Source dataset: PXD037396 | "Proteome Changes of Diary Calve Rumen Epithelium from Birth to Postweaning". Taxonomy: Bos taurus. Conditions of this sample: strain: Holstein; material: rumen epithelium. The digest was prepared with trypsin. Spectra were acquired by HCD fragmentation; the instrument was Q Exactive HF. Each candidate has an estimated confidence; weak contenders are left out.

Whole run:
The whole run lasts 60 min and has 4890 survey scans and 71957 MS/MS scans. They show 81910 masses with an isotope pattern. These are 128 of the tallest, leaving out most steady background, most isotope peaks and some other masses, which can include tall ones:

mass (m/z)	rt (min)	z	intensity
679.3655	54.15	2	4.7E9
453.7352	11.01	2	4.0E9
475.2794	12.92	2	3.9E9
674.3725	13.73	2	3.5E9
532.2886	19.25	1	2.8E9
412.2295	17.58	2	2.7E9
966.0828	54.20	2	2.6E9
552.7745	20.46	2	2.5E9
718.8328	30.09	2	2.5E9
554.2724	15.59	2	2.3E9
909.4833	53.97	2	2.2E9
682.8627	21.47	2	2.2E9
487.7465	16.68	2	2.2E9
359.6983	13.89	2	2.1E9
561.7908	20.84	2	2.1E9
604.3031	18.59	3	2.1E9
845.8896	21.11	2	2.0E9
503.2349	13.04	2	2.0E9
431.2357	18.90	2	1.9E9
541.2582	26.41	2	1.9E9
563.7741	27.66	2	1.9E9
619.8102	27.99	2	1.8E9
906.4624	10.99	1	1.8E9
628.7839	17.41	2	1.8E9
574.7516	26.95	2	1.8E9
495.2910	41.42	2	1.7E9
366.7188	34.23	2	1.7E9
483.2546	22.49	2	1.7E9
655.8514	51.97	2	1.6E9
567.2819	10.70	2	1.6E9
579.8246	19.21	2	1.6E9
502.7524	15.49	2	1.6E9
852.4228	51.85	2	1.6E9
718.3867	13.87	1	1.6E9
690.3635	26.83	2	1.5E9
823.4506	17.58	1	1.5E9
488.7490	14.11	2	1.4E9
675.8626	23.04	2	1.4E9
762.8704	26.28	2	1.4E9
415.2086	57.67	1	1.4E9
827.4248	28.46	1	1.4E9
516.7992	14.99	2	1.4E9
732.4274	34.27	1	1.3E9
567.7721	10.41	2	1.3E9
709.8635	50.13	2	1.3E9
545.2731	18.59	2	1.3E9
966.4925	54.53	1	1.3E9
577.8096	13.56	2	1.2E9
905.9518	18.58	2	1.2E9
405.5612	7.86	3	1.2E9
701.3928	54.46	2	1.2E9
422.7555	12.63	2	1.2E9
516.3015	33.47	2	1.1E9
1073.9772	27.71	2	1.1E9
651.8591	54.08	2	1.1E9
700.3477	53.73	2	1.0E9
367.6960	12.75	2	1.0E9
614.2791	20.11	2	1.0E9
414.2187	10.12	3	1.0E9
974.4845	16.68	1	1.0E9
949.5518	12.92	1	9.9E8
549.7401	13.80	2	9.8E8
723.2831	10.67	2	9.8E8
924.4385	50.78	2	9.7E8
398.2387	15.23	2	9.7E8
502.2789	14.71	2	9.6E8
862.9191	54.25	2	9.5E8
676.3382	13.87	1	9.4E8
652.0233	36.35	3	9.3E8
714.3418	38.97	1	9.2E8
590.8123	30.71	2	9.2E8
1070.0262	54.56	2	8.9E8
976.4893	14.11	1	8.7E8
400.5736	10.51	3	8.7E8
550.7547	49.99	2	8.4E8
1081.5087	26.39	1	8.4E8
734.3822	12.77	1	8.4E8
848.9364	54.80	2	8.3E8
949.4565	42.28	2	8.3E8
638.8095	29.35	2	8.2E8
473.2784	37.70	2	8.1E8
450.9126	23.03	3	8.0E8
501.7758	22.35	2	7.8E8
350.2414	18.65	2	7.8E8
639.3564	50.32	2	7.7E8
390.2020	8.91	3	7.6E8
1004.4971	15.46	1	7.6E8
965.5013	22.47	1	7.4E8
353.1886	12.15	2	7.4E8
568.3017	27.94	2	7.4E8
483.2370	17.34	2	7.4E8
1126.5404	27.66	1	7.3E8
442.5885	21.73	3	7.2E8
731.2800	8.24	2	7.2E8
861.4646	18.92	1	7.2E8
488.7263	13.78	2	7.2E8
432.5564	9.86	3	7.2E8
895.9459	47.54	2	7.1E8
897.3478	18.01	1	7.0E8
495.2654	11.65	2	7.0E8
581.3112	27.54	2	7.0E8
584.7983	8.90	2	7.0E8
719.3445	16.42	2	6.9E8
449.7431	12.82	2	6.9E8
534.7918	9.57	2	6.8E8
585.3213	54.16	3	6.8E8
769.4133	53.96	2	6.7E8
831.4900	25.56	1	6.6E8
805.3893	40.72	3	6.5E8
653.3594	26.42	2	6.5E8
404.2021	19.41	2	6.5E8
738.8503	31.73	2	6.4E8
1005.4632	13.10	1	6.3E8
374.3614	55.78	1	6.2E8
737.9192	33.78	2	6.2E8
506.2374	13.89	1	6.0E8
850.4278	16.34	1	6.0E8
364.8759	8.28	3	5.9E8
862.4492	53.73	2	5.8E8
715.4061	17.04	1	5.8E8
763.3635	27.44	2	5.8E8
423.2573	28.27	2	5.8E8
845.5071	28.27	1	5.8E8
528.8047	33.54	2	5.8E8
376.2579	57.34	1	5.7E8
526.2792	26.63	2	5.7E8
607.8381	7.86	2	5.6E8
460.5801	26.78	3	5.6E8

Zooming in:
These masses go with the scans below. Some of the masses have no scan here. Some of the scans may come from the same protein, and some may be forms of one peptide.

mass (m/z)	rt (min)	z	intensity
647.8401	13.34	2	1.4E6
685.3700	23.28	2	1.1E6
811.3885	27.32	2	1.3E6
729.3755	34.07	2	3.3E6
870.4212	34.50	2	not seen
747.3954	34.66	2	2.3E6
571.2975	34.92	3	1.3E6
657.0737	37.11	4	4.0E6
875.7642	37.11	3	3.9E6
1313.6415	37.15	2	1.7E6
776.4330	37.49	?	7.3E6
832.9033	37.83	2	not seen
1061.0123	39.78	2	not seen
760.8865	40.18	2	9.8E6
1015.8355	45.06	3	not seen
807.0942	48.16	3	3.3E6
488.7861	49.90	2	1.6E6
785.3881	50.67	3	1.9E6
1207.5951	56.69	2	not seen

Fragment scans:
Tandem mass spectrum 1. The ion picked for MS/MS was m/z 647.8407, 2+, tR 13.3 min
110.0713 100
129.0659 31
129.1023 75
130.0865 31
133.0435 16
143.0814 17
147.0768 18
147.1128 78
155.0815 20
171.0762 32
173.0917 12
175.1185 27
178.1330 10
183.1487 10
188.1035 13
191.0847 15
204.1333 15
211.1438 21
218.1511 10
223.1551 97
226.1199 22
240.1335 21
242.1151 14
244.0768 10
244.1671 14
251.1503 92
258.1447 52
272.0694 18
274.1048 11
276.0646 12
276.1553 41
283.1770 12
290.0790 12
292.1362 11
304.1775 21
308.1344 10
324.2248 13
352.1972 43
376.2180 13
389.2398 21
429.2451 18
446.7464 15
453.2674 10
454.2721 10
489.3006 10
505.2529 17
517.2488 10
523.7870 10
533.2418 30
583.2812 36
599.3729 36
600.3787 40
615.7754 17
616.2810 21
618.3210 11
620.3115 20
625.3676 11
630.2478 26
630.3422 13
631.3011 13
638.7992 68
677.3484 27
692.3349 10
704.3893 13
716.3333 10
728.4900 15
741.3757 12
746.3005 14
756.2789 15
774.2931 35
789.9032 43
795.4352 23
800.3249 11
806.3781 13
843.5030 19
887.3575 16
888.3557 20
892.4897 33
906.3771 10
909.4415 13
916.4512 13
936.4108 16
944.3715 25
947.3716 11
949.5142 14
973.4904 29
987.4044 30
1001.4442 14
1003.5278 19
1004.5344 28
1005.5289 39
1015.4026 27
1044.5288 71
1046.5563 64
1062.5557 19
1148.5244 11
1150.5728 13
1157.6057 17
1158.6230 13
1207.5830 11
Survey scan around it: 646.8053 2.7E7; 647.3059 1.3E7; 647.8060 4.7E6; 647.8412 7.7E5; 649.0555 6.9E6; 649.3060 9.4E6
Best hit: HLAGPDSQLGTAK
Confidence: 0.99
Identified fragments: y1+ at 147.1128; y2+ at 218.1511; y4+ at 376.2180; y5+ at 489.3006; y7+ at 704.3893; y10+ at 973.4904; y11+ at 1044.5288; y12+ at 1157.6057; b2+ at 251.1503; b8+ at 806.3781; y1-H2O+ at 129.1023; y1-NH3+ at 130.0865; b3-H2O+ at 304.1775; a2+ at 223.1551; int. AGP at 226.1199; H immonium at 110.0713

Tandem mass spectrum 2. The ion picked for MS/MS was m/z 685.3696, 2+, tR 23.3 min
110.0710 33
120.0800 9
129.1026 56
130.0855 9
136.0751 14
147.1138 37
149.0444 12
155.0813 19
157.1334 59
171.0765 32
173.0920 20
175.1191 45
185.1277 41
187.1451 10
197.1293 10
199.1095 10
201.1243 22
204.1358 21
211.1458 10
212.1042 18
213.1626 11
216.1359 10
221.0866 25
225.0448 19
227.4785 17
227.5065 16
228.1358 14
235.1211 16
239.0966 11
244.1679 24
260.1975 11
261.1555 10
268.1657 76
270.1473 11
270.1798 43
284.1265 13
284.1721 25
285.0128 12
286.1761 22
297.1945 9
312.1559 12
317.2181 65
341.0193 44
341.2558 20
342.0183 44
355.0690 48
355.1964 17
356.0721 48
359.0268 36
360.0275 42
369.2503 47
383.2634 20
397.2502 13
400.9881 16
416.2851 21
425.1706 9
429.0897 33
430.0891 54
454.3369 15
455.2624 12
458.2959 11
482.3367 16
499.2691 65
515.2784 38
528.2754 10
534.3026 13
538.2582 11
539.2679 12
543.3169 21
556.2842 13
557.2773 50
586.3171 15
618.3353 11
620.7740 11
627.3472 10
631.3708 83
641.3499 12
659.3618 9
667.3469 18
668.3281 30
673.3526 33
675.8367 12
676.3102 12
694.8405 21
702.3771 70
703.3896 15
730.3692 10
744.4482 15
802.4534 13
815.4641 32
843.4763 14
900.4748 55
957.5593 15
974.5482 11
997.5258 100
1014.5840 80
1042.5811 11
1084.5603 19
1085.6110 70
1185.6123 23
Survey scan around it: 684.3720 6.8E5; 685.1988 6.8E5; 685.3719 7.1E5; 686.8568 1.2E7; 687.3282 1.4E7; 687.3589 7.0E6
Best hit: AITSPGGLSAPSSPK
Confidence: 0.99
Identified fragments: y1+ at 147.1138; y2+ at 244.1679; y5+ at 515.2784; y6+ at 586.3171; y7+ at 673.3526; y10+ at 900.4748; y11+ at 997.5258; y11++ at 499.2691; y12+ at 1084.5603; y13+ at 1185.6123; b2+ at 185.1277; b3+ at 286.1761; y1-H2O+ at 129.1026; y1-NH3+ at 130.0855; b3-H2O+ at 268.1657; b4-H2O+ at 355.1964; a2+ at 157.1334; int. PGG at 212.1042; int. GGL at 228.1358

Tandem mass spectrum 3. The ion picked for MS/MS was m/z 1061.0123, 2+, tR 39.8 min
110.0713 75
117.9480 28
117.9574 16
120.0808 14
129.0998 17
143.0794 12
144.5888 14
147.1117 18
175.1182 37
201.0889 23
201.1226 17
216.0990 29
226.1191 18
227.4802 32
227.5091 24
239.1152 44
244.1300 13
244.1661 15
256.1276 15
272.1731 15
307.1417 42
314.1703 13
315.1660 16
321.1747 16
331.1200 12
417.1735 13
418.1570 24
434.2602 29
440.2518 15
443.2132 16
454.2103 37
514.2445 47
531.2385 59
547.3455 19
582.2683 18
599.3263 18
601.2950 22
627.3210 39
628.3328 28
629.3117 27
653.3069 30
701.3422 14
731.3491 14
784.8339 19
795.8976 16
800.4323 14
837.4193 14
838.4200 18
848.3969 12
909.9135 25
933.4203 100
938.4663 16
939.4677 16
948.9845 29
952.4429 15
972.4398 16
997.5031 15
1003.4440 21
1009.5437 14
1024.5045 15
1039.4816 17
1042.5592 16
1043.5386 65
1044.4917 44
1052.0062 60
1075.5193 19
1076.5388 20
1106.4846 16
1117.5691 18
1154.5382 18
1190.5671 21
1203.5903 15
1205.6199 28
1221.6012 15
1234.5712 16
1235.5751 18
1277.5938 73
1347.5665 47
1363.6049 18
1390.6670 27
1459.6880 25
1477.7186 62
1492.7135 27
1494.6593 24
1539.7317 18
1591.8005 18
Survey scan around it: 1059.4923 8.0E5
Best hit: ISNTDISISDHTALAQFC(+57.02)K
Confidence: 0.99
Identified fragments: y1+ at 147.1117; y2+ at 307.1417; y3+ at 454.2103; y4+ at 582.2683; y5+ at 653.3069; y7+ at 837.4193; y8+ at 938.4663; y9+ at 1075.5193; y10+ at 1190.5671; y11+ at 1277.5938; y12+ at 1390.6670; y13+ at 1477.7186; y14++ at 795.8976; b2+ at 201.1226; b3+ at 315.1660; b5+ at 531.2385; b7+ at 731.3491; y13-H2O+ at 1459.6880; y17-NH3++ at 952.4429; prec-H2O++ at 1052.0062; int. SNTD at 418.1570; H immonium at 110.0713; F immonium at 120.0808; y8+ 13C at 939.4677

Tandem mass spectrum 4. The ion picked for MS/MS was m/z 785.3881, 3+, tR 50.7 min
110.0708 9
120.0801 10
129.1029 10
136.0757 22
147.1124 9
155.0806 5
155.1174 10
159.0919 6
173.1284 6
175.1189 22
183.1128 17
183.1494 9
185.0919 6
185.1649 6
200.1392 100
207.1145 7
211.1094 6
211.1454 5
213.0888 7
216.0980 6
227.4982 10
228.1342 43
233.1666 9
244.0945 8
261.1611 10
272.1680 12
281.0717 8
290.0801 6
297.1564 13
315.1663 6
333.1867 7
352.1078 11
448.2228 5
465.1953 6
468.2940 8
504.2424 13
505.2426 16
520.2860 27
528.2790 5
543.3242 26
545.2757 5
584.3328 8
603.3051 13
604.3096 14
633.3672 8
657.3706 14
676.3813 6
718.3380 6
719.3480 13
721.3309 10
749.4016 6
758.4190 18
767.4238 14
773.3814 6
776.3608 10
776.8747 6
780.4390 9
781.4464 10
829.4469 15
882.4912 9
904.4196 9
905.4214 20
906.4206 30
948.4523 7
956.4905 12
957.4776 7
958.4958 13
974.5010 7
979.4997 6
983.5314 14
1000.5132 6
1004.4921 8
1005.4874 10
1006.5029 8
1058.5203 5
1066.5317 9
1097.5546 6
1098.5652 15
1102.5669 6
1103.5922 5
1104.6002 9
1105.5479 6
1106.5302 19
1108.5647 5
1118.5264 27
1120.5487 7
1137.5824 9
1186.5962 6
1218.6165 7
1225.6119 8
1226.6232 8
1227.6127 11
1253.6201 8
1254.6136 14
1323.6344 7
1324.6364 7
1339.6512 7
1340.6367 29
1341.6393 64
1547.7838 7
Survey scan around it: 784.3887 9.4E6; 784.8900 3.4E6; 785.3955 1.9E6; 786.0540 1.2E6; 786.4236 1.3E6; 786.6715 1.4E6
Best hit: GPINYSLAGTYVC(+57.02)EATNPIGTR
Confidence: 0.99
Identified fragments: y1+ at 175.1189; y3+ at 333.1867; y5+ at 543.3242; y5++ at 272.1680; y6+ at 657.3706; y7+ at 758.4190; y8+ at 829.4469; y9+ at 958.4958; y10+ at 1118.5264; b2+ at 155.0806; b5+ at 545.2757; b10+ at 974.5010; b10-H2O+ at 956.4905; b10-NH3+ at 957.4776; b11-NH3+ at 1120.5487; b12-H2O+ at 1218.6165; Y immonium at 136.0757

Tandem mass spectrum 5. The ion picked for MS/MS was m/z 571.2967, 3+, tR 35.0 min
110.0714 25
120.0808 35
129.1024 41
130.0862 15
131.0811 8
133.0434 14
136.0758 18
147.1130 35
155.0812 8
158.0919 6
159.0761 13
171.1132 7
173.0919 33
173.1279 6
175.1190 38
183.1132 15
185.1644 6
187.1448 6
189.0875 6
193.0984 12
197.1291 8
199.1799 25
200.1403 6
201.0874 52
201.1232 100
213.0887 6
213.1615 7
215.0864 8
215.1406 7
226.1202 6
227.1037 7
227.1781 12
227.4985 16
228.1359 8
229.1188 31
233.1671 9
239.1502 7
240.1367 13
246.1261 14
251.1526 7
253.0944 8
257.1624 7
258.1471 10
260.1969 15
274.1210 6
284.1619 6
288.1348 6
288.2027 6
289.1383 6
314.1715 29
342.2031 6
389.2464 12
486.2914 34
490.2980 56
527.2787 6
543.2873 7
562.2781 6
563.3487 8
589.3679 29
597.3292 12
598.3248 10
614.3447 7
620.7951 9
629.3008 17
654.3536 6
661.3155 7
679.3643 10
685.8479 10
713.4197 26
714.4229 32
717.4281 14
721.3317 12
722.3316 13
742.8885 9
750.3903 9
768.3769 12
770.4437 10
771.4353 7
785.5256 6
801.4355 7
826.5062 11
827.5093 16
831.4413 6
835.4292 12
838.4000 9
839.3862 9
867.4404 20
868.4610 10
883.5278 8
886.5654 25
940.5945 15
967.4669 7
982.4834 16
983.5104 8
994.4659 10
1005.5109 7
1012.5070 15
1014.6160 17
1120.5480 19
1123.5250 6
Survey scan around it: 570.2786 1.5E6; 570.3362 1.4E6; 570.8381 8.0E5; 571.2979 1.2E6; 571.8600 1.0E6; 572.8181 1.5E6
Best hit: DLLLHDQC(+57.02)QVTTLR
Confidence: 0.99
Identified fragments: y1+ at 175.1190; y2+ at 288.2027; y3+ at 389.2464; y4+ at 490.2980; y5+ at 589.3679; y6+ at 717.4281; y8+ at 1005.5109; y9+ at 1120.5480; y10++ at 629.3008; y11++ at 685.8479; b2+ at 229.1188; b3+ at 342.2031; b7+ at 835.4292; b9+ at 1123.5250; y1-NH3+ at 158.0919; y10-NH3++ at 620.7951; a2+ at 201.1232; H immonium at 110.0714; C(cam) immonium at 133.0434
Likely also present: AELIVQPELK (2+), giving y1+ at 147.1130; b2+ at 201.0874; y2+ at 260.1969; b3+ at 314.1715; y4+ at 486.2914; y6+ at 713.4197; y7+ at 826.5062

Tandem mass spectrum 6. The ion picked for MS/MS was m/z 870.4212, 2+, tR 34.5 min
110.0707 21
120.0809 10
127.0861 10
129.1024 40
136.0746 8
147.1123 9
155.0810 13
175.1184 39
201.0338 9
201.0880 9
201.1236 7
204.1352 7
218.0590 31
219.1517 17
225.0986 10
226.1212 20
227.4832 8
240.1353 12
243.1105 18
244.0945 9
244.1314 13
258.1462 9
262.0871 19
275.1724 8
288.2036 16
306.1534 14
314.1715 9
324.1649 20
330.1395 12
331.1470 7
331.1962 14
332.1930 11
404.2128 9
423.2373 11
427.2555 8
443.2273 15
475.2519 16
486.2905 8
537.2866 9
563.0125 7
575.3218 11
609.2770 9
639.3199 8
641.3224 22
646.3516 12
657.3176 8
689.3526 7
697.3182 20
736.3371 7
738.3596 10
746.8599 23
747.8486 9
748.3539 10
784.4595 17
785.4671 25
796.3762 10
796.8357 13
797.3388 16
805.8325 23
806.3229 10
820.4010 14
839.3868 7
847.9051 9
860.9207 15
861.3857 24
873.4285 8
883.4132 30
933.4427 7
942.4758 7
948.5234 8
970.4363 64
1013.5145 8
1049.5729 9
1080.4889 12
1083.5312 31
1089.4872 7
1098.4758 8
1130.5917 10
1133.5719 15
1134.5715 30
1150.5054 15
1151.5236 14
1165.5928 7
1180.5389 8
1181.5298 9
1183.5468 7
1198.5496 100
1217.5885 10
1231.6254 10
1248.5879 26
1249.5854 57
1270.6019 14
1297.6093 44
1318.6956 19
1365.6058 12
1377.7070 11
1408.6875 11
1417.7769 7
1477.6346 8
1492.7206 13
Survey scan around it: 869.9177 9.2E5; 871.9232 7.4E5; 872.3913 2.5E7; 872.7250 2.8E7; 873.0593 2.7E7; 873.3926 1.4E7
Best hit: ISNQVDLSSVC(+57.02)AQYR
Confidence: 0.99
Identified fragments: y1+ at 175.1184; y4+ at 537.2866; y5+ at 697.3182; y6+ at 796.3762; y7+ at 883.4132; y8+ at 970.4363; y9+ at 1083.5312; y10+ at 1198.5496; y11+ at 1297.6093; b2+ at 201.1236; b4+ at 443.2273; b6+ at 657.3176; y10-H2O+ at 1180.5389; y10-NH3+ at 1181.5298; b6-H2O+ at 639.3199; int. SNQ at 330.1395; Y immonium at 136.0746

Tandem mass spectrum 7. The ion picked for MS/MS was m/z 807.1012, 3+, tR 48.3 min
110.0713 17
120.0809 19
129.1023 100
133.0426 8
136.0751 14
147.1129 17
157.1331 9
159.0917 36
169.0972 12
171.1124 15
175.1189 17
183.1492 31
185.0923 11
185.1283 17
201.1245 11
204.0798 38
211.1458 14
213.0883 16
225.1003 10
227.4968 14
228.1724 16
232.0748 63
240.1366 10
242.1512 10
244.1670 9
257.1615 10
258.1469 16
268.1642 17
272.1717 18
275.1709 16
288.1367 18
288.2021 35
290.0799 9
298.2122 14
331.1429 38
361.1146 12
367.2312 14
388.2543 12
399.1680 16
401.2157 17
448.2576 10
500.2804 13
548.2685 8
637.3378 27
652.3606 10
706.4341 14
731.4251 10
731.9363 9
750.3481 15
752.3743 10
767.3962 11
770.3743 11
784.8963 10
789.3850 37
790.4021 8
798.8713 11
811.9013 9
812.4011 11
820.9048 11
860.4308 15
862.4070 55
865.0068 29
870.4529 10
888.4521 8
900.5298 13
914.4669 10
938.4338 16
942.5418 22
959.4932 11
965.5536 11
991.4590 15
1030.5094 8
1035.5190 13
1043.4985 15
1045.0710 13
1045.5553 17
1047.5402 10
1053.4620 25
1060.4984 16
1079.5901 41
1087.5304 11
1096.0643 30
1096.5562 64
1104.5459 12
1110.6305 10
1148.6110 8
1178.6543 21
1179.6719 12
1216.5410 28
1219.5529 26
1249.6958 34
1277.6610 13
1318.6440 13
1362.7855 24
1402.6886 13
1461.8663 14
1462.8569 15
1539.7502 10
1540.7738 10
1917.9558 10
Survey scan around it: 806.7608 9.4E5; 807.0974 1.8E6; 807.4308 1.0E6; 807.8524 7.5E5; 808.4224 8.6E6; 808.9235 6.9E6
Best hit: C(+57.02)AVC(+57.02)EAPAVVIAVHSQTIQIPR
Confidence: 0.90
Identified fragments: y1+ at 175.1189; y2+ at 272.1717; y4++ at 257.1615; y8+ at 942.5418; y9+ at 1079.5901; y10+ at 1178.6543; y11+ at 1249.6958; y12+ at 1362.7855; y13+ at 1461.8663; y13++ at 731.4251; y16++ at 865.0068; y17++ at 900.5298; y19++ at 1045.0710; b2+ at 232.0748; b3+ at 331.1429; a1+ at 133.0426; a2+ at 204.0798; int. APA at 240.1366; int. PAV at 268.1642; int. C(+57.02)EA at 361.1146; int. PAVV at 367.2312; H immonium at 110.0713

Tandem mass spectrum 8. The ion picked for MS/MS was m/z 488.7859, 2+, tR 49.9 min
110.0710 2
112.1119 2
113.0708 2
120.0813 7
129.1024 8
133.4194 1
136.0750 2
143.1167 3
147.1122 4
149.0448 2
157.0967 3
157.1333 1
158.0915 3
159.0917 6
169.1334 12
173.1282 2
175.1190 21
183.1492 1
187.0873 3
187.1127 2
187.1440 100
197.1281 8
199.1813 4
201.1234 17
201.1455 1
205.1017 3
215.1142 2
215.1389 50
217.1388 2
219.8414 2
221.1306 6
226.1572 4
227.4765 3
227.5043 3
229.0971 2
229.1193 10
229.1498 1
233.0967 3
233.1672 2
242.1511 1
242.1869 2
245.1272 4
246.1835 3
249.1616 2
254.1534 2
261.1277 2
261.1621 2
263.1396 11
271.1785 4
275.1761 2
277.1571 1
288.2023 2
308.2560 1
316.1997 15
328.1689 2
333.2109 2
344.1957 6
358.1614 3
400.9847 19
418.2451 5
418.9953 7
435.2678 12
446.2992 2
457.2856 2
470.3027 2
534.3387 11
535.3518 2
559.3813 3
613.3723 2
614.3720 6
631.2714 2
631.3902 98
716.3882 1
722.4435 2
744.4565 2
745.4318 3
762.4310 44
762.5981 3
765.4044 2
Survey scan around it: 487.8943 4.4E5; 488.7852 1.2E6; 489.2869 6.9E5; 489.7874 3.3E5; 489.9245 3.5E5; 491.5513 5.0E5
Best hit: TLMPVFLR
Confidence: 0.99
Identified fragments: y1+ at 175.1190; y2+ at 288.2023; y3+ at 435.2678; y4+ at 534.3387; y5+ at 631.3902; y5++ at 316.1997; y6+ at 762.4310; b2+ at 215.1389; y1-NH3+ at 158.0915; y2-NH3+ at 271.1785; y3-NH3+ at 418.2451; b2-H2O+ at 197.1281; b3-H2O+ at 328.1689; a2+ at 187.1440; int. PVF at 344.1957; F immonium at 120.0813

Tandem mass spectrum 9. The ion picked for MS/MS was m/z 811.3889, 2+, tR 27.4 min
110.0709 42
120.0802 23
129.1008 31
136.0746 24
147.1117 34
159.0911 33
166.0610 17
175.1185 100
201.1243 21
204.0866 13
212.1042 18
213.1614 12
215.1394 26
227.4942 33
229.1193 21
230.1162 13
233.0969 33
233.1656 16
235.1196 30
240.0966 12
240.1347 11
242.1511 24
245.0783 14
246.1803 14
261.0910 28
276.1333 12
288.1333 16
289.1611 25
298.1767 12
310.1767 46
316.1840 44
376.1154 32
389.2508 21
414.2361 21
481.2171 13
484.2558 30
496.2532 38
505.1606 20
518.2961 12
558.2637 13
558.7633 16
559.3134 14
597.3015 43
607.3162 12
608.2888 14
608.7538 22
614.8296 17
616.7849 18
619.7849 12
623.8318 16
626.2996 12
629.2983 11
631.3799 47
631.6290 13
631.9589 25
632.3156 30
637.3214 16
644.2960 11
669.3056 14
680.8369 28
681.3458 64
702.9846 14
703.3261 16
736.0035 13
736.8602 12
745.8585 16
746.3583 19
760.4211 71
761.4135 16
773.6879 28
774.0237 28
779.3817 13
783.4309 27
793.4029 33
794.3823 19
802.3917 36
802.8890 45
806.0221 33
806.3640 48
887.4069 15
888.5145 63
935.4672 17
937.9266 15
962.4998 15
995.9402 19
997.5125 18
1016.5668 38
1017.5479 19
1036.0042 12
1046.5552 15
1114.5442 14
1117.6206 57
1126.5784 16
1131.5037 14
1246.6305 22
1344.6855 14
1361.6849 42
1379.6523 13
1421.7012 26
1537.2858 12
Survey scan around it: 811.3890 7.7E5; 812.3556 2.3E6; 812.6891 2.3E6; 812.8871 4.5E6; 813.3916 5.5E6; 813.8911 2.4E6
Best hit: MEDETQKELETLR
Confidence: 0.99
Identified fragments: y1+ at 175.1185; y3+ at 389.2508; y4+ at 518.2961; y5+ at 631.3799; y6+ at 760.4211; y7+ at 888.5145; y8+ at 1016.5668; y9+ at 1117.6206; y9++ at 559.3134; y10++ at 623.8318; y11+ at 1361.6849; y11++ at 681.3458; y12++ at 745.8585; b2+ at 261.0910; b3+ at 376.1154; b4+ at 505.1606; y10-H2O++ at 614.8296; y11-NH3+ at 1344.6855; y12-H2O++ at 736.8602; b10-NH3++ at 608.7538; a2+ at 233.0969; prec-H2O++ at 802.3917; prec-NH3++ at 802.8890; y12++ 13C at 746.3583

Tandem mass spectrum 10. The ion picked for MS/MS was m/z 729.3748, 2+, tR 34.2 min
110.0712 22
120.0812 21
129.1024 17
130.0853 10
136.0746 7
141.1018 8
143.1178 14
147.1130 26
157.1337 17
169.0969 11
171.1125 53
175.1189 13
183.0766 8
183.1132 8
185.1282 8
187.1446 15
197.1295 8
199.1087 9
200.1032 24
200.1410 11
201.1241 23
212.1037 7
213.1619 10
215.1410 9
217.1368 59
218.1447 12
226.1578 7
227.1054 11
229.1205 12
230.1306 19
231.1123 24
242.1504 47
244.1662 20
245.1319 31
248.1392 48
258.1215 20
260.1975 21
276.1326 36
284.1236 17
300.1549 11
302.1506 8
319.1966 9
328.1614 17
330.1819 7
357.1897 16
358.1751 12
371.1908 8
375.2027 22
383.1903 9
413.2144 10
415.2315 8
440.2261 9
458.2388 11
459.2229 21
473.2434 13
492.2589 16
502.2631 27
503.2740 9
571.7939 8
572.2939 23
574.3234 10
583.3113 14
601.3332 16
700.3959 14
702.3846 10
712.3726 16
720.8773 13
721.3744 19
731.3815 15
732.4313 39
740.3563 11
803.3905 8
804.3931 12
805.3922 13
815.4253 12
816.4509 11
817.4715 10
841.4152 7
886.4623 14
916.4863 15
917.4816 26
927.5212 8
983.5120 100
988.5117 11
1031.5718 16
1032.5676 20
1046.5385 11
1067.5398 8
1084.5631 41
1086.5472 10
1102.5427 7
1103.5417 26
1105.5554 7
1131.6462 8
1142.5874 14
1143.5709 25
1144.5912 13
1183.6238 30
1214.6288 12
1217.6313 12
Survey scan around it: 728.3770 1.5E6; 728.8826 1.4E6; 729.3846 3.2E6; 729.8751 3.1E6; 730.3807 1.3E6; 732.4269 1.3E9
Best hit: MIAPEGSLVFHEK
Confidence: 0.90
Identified fragments: y1+ at 147.1130; y8+ at 916.4863; y10+ at 1142.5874; y10++ at 571.7939; b2+ at 245.1319; y1-H2O+ at 129.1024; y1-NH3+ at 130.0853; a2+ at 217.1368; H immonium at 110.0712; F immonium at 120.0812

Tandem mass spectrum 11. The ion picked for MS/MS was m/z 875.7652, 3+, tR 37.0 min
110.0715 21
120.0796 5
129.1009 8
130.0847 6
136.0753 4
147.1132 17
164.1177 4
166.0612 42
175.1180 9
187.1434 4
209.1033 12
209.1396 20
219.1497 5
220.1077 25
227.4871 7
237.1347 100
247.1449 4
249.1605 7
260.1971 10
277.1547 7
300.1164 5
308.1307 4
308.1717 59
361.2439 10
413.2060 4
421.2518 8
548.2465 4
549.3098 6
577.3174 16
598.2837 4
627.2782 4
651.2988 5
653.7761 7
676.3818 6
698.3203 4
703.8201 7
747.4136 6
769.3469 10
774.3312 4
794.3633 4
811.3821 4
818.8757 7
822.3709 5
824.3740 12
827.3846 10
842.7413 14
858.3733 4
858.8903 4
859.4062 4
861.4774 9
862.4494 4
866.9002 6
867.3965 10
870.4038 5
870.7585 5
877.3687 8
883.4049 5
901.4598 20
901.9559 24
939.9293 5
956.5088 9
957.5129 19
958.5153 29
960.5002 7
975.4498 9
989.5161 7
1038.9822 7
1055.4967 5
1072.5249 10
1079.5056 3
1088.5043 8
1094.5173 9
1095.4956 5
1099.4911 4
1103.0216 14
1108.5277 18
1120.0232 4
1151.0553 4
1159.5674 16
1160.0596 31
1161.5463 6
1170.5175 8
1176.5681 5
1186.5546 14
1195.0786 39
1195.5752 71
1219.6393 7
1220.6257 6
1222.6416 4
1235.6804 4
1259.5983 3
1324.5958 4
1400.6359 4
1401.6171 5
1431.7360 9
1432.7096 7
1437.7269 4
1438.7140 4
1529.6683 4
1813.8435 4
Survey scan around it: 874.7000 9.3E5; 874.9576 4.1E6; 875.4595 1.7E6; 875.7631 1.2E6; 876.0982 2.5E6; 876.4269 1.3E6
Best hit: VHAIQC(+57.02)DVRDPDMVQNAVSETIK
Confidence: 0.99
Identified fragments: y1+ at 147.1132; y2+ at 260.1971; y3+ at 361.2439; y5+ at 577.3174; y6+ at 676.3818; y7+ at 747.4136; y8+ at 861.4774; y9+ at 989.5161; y11+ at 1219.6393; y13+ at 1431.7360; y16++ at 901.4598; y18++ at 1038.9822; y19++ at 1103.0216; y20++ at 1159.5674; y21++ at 1195.0786; y22+++ at 842.7413; b2+ at 237.1347; b3+ at 308.1717; b4+ at 421.2518; b5+ at 549.3098; b7+ at 824.3740; b12++ at 703.8201; b13++ at 769.3469; b14++ at 818.8757; b16++ at 939.9293; b17++ at 975.4498; y1-H2O+ at 129.1009; y1-NH3+ at 130.0847; y19-NH3++ at 1094.5173; y20-NH3++ at 1151.0553; y21-NH3++ at 1186.5546; b10-H2O+ at 1176.5681; a2+ at 209.1396; int. HA at 209.1033; H immonium at 110.0715; y16++ 13C at 901.9559; y20++ 13C at 1160.0596; y21++ 13C at 1195.5752

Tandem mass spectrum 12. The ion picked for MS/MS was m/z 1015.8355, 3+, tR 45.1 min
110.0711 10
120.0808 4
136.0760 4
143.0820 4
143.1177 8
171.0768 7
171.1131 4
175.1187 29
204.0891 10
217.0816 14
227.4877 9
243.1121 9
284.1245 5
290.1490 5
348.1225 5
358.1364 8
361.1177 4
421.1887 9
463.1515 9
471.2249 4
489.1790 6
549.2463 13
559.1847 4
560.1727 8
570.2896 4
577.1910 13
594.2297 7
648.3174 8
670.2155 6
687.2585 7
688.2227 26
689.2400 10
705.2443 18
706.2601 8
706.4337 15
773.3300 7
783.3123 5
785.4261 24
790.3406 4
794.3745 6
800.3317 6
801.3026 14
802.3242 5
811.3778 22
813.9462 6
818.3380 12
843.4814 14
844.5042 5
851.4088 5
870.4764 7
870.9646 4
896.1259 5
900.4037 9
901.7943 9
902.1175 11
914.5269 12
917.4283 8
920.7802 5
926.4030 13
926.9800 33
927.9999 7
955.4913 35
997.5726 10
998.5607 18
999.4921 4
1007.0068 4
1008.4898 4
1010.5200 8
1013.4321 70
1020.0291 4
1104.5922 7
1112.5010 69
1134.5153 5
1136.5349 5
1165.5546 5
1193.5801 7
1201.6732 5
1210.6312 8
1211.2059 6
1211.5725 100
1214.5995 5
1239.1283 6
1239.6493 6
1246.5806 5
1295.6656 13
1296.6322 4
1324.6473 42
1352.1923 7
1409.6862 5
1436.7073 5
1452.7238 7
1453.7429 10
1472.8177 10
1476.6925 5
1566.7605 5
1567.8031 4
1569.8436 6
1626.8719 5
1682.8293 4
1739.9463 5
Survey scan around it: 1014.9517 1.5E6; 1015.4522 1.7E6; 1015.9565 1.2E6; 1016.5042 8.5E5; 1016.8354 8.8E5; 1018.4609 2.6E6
Best hit: GLDGP(+15.99)P(+15.99)GPDGLQGP(+15.99)P(+15.99)GPP(+15.99)GTSSIAHGFLITR
Confidence: 0.70
Identified fragments: y1+ at 175.1187; y6+ at 706.4337; y7+ at 843.4814; y8+ at 914.5269; y11+ at 1201.6732; y14+ at 1472.8177; y15+ at 1569.8436; y15++ at 785.4261; y16+ at 1626.8719; y16++ at 813.9462; y17+ at 1739.9463; y17++ at 870.4764; y18++ at 926.9800; y19++ at 955.4913; y22++ at 1104.5922; y24++ at 1210.6312; y25++ at 1239.1283; y26++ at 1295.6656; y27++ at 1352.1923; b2+ at 171.1131; b12+ at 1136.5349; b16+ at 1476.6925; y20-H2O++ at 1010.5200; a2+ at 143.1177; int. GP(+15.99)P(+15.99) at 284.1245; H immonium at 110.0711; F immonium at 120.0808

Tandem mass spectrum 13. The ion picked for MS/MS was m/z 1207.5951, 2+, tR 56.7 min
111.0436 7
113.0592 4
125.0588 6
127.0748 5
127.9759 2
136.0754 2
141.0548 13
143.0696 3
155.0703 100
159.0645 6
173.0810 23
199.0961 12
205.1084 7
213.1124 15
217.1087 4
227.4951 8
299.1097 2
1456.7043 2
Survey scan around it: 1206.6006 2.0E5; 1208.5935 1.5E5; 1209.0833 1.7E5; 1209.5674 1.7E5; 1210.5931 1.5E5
Best hit: none found

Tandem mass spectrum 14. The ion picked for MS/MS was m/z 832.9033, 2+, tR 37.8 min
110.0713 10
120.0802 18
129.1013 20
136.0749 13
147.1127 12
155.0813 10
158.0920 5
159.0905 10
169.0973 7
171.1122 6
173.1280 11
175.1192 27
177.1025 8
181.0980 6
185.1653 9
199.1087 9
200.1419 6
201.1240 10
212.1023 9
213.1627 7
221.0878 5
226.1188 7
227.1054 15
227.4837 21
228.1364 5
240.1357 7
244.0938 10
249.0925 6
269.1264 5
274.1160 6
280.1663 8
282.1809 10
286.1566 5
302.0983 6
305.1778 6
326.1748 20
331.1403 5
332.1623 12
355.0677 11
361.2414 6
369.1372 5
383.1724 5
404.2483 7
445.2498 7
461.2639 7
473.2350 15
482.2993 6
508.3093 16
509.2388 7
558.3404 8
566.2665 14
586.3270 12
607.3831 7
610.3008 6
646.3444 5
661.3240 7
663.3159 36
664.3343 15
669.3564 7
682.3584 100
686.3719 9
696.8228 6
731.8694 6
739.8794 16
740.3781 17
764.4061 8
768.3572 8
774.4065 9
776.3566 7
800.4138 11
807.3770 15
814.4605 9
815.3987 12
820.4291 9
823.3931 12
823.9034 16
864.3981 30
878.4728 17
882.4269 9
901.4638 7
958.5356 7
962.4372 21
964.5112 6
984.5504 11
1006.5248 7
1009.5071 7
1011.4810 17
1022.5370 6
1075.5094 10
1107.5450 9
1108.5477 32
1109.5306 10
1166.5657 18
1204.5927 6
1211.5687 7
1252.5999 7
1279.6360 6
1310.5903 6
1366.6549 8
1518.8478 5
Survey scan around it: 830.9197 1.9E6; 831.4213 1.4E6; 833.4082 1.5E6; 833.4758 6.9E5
Best hit: QEQIC(+57.02)SVGVSMGLTR
Confidence: 0.75
Close rivals: ADDVRPEVTWSFSR (confidence 0.10)
More than one sequence is compatible with the scan.
Identified fragments, taking the likeliest candidate: y1+ at 175.1192; y6+ at 664.3343; y8+ at 820.4291; y10+ at 1006.5248; y11+ at 1166.5657; y12+ at 1279.6360; y1-NH3+ at 158.0920; y6-H2O+ at 646.3444; b3-NH3+ at 369.1372; prec-H2O++ at 823.9034

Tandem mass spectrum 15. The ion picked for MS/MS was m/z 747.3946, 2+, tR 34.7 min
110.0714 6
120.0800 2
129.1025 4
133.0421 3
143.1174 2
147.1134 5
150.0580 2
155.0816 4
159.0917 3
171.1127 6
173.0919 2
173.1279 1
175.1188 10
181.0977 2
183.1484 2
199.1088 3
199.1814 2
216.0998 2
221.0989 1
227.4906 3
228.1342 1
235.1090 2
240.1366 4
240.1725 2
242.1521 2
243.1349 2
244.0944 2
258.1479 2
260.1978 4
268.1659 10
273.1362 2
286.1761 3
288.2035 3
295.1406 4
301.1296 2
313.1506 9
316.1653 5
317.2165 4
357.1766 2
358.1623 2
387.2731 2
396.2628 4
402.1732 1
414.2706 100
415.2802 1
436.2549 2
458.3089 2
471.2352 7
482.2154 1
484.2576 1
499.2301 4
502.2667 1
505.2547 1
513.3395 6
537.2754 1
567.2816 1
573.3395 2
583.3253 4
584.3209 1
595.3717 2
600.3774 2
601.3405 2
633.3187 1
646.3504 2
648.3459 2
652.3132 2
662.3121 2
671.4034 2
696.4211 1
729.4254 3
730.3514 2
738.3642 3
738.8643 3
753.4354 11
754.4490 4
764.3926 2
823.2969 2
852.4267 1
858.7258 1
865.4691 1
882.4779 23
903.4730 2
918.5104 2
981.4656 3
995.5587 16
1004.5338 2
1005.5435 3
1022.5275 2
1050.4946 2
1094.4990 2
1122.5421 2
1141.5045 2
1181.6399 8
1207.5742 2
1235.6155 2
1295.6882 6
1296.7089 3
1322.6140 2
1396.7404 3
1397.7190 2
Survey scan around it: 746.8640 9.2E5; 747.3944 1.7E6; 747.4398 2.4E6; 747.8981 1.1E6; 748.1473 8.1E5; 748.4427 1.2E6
Best hit: PTNWIEGTHAVLR
Confidence: 0.99
Identified fragments: y1+ at 175.1188; y2+ at 288.2035; y3+ at 387.2731; y4+ at 458.3089; y5+ at 595.3717; y6+ at 696.4211; y7+ at 753.4354; y8+ at 882.4779; y9+ at 995.5587; y10+ at 1181.6399; y11+ at 1295.6882; y11++ at 648.3459; y12+ at 1396.7404; b2+ at 199.1088; b3+ at 313.1506; b4+ at 499.2301; b2-H2O+ at 181.0977; b3-H2O+ at 295.1406; a2+ at 171.1127; a4+ at 471.2352; H immonium at 110.0714; W immonium at 159.0917

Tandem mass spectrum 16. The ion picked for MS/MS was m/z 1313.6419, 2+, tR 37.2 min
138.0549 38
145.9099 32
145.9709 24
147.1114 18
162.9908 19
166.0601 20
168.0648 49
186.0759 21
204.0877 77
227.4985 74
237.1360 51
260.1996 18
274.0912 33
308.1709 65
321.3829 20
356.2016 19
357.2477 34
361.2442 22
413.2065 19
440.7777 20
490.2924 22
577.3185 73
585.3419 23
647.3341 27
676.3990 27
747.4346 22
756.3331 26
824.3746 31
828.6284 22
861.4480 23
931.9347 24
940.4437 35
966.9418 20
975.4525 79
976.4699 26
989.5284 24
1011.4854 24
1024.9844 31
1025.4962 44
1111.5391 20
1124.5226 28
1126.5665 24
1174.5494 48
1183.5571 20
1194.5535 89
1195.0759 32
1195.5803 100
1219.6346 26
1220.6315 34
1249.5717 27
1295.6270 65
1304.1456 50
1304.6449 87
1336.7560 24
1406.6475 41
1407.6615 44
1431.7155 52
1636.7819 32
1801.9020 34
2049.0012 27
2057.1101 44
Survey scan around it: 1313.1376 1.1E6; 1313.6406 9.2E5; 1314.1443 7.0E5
Best hit: VHAIQC(+57.02)DVRDPDMVQNAVSETIK selected as M+1
Confidence: 0.99
Identified fragments: y1+ at 147.1114; y2+ at 260.1996; y3+ at 361.2442; y4+ at 490.2924; y5+ at 577.3185; y6+ at 676.3990; y7+ at 747.4346; y9+ at 989.5284; y11+ at 1219.6346; y13+ at 1431.7155; y16+ at 1801.9020; y21++ at 1195.0759; b2+ at 237.1360; b3+ at 308.1709; b7+ at 824.3746; b10+ at 1194.5535; b12+ at 1406.6475; b14+ at 1636.7819; b17++ at 975.4525; b18+ at 2049.0012; b18++ at 1024.9844; b21++ at 1183.5571; b17-NH3++ at 966.9418; b20-NH3++ at 1124.5226; b21-H2O++ at 1174.5494; prec-H2O++ at 1304.1456; prec-NH3++ at 1304.6449; y21++ 13C at 1195.5803; y11+ 13C at 1220.6315; b12+ 13C at 1407.6615

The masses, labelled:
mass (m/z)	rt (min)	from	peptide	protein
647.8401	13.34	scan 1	HLAGPDSQLGTAK	EIF2B4
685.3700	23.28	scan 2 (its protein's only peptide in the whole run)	AITSPGGLSAPSSPK	CRYBG2 (rests on one peptide)
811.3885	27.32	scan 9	MEDETQKELETLR	a variant or close relative of PITPNB
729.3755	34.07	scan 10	MIAPEGSLVFHEK	PITPNB
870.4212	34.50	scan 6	ISNQVDLSSVC(+57.02)AQYR	NUP155
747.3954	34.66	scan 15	PTNWIEGTHAVLR	NECTIN1
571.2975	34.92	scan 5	DLLLHDQC(+57.02)QVTTLR	NLRX1
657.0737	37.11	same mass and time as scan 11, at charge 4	VHAIQC(+57.02)DVRDPDMVQNAVSETIK	DECR1
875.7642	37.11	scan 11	VHAIQC(+57.02)DVRDPDMVQNAVSETIK	DECR1
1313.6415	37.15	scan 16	VHAIQC(+57.02)DVRDPDMVQNAVSETIK selected as M+1	DECR1
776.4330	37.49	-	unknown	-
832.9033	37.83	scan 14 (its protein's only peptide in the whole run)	QEQIC(+57.02)SVGVSMGLTR (uncertain)	GNL3, if the peptide is right (rests on one peptide)
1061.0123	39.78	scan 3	ISNTDISISDHTALAQFC(+57.02)K	GART
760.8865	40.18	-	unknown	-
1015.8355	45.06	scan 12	GLDGP(+15.99)P(+15.99)GPDGLQGP(+15.99)P(+15.99)GPP(+15.99)GTSSIAHGFLITR (uncertain)	COL4A5, if the peptide is right
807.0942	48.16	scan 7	C(+57.02)AVC(+57.02)EAPAVVIAVHSQTIQIPR	COL4A5
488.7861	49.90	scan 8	TLMPVFLR	NLRX1
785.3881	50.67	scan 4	GPINYSLAGTYVC(+57.02)EATNPIGTR	NECTIN1
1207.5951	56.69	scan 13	unknown	-

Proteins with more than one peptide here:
- Scans 4 and 15: 2 peptides of Nectin-1 (NECTIN1, A0AAA9SIV1). These scans cover residues 146-158 and 304-325 of its 515 residues.
- Scans 5 and 8: 2 peptides of NLR family member X1 (NLRX1, A7MB19). These scans cover residues 742-749 and 770-783 of its 973 residues.
- Scans 9 and 10: 2 peptides of Phosphatidylinositol transfer protein beta isoform (PITPNB, Q9TR36) or of its close relatives.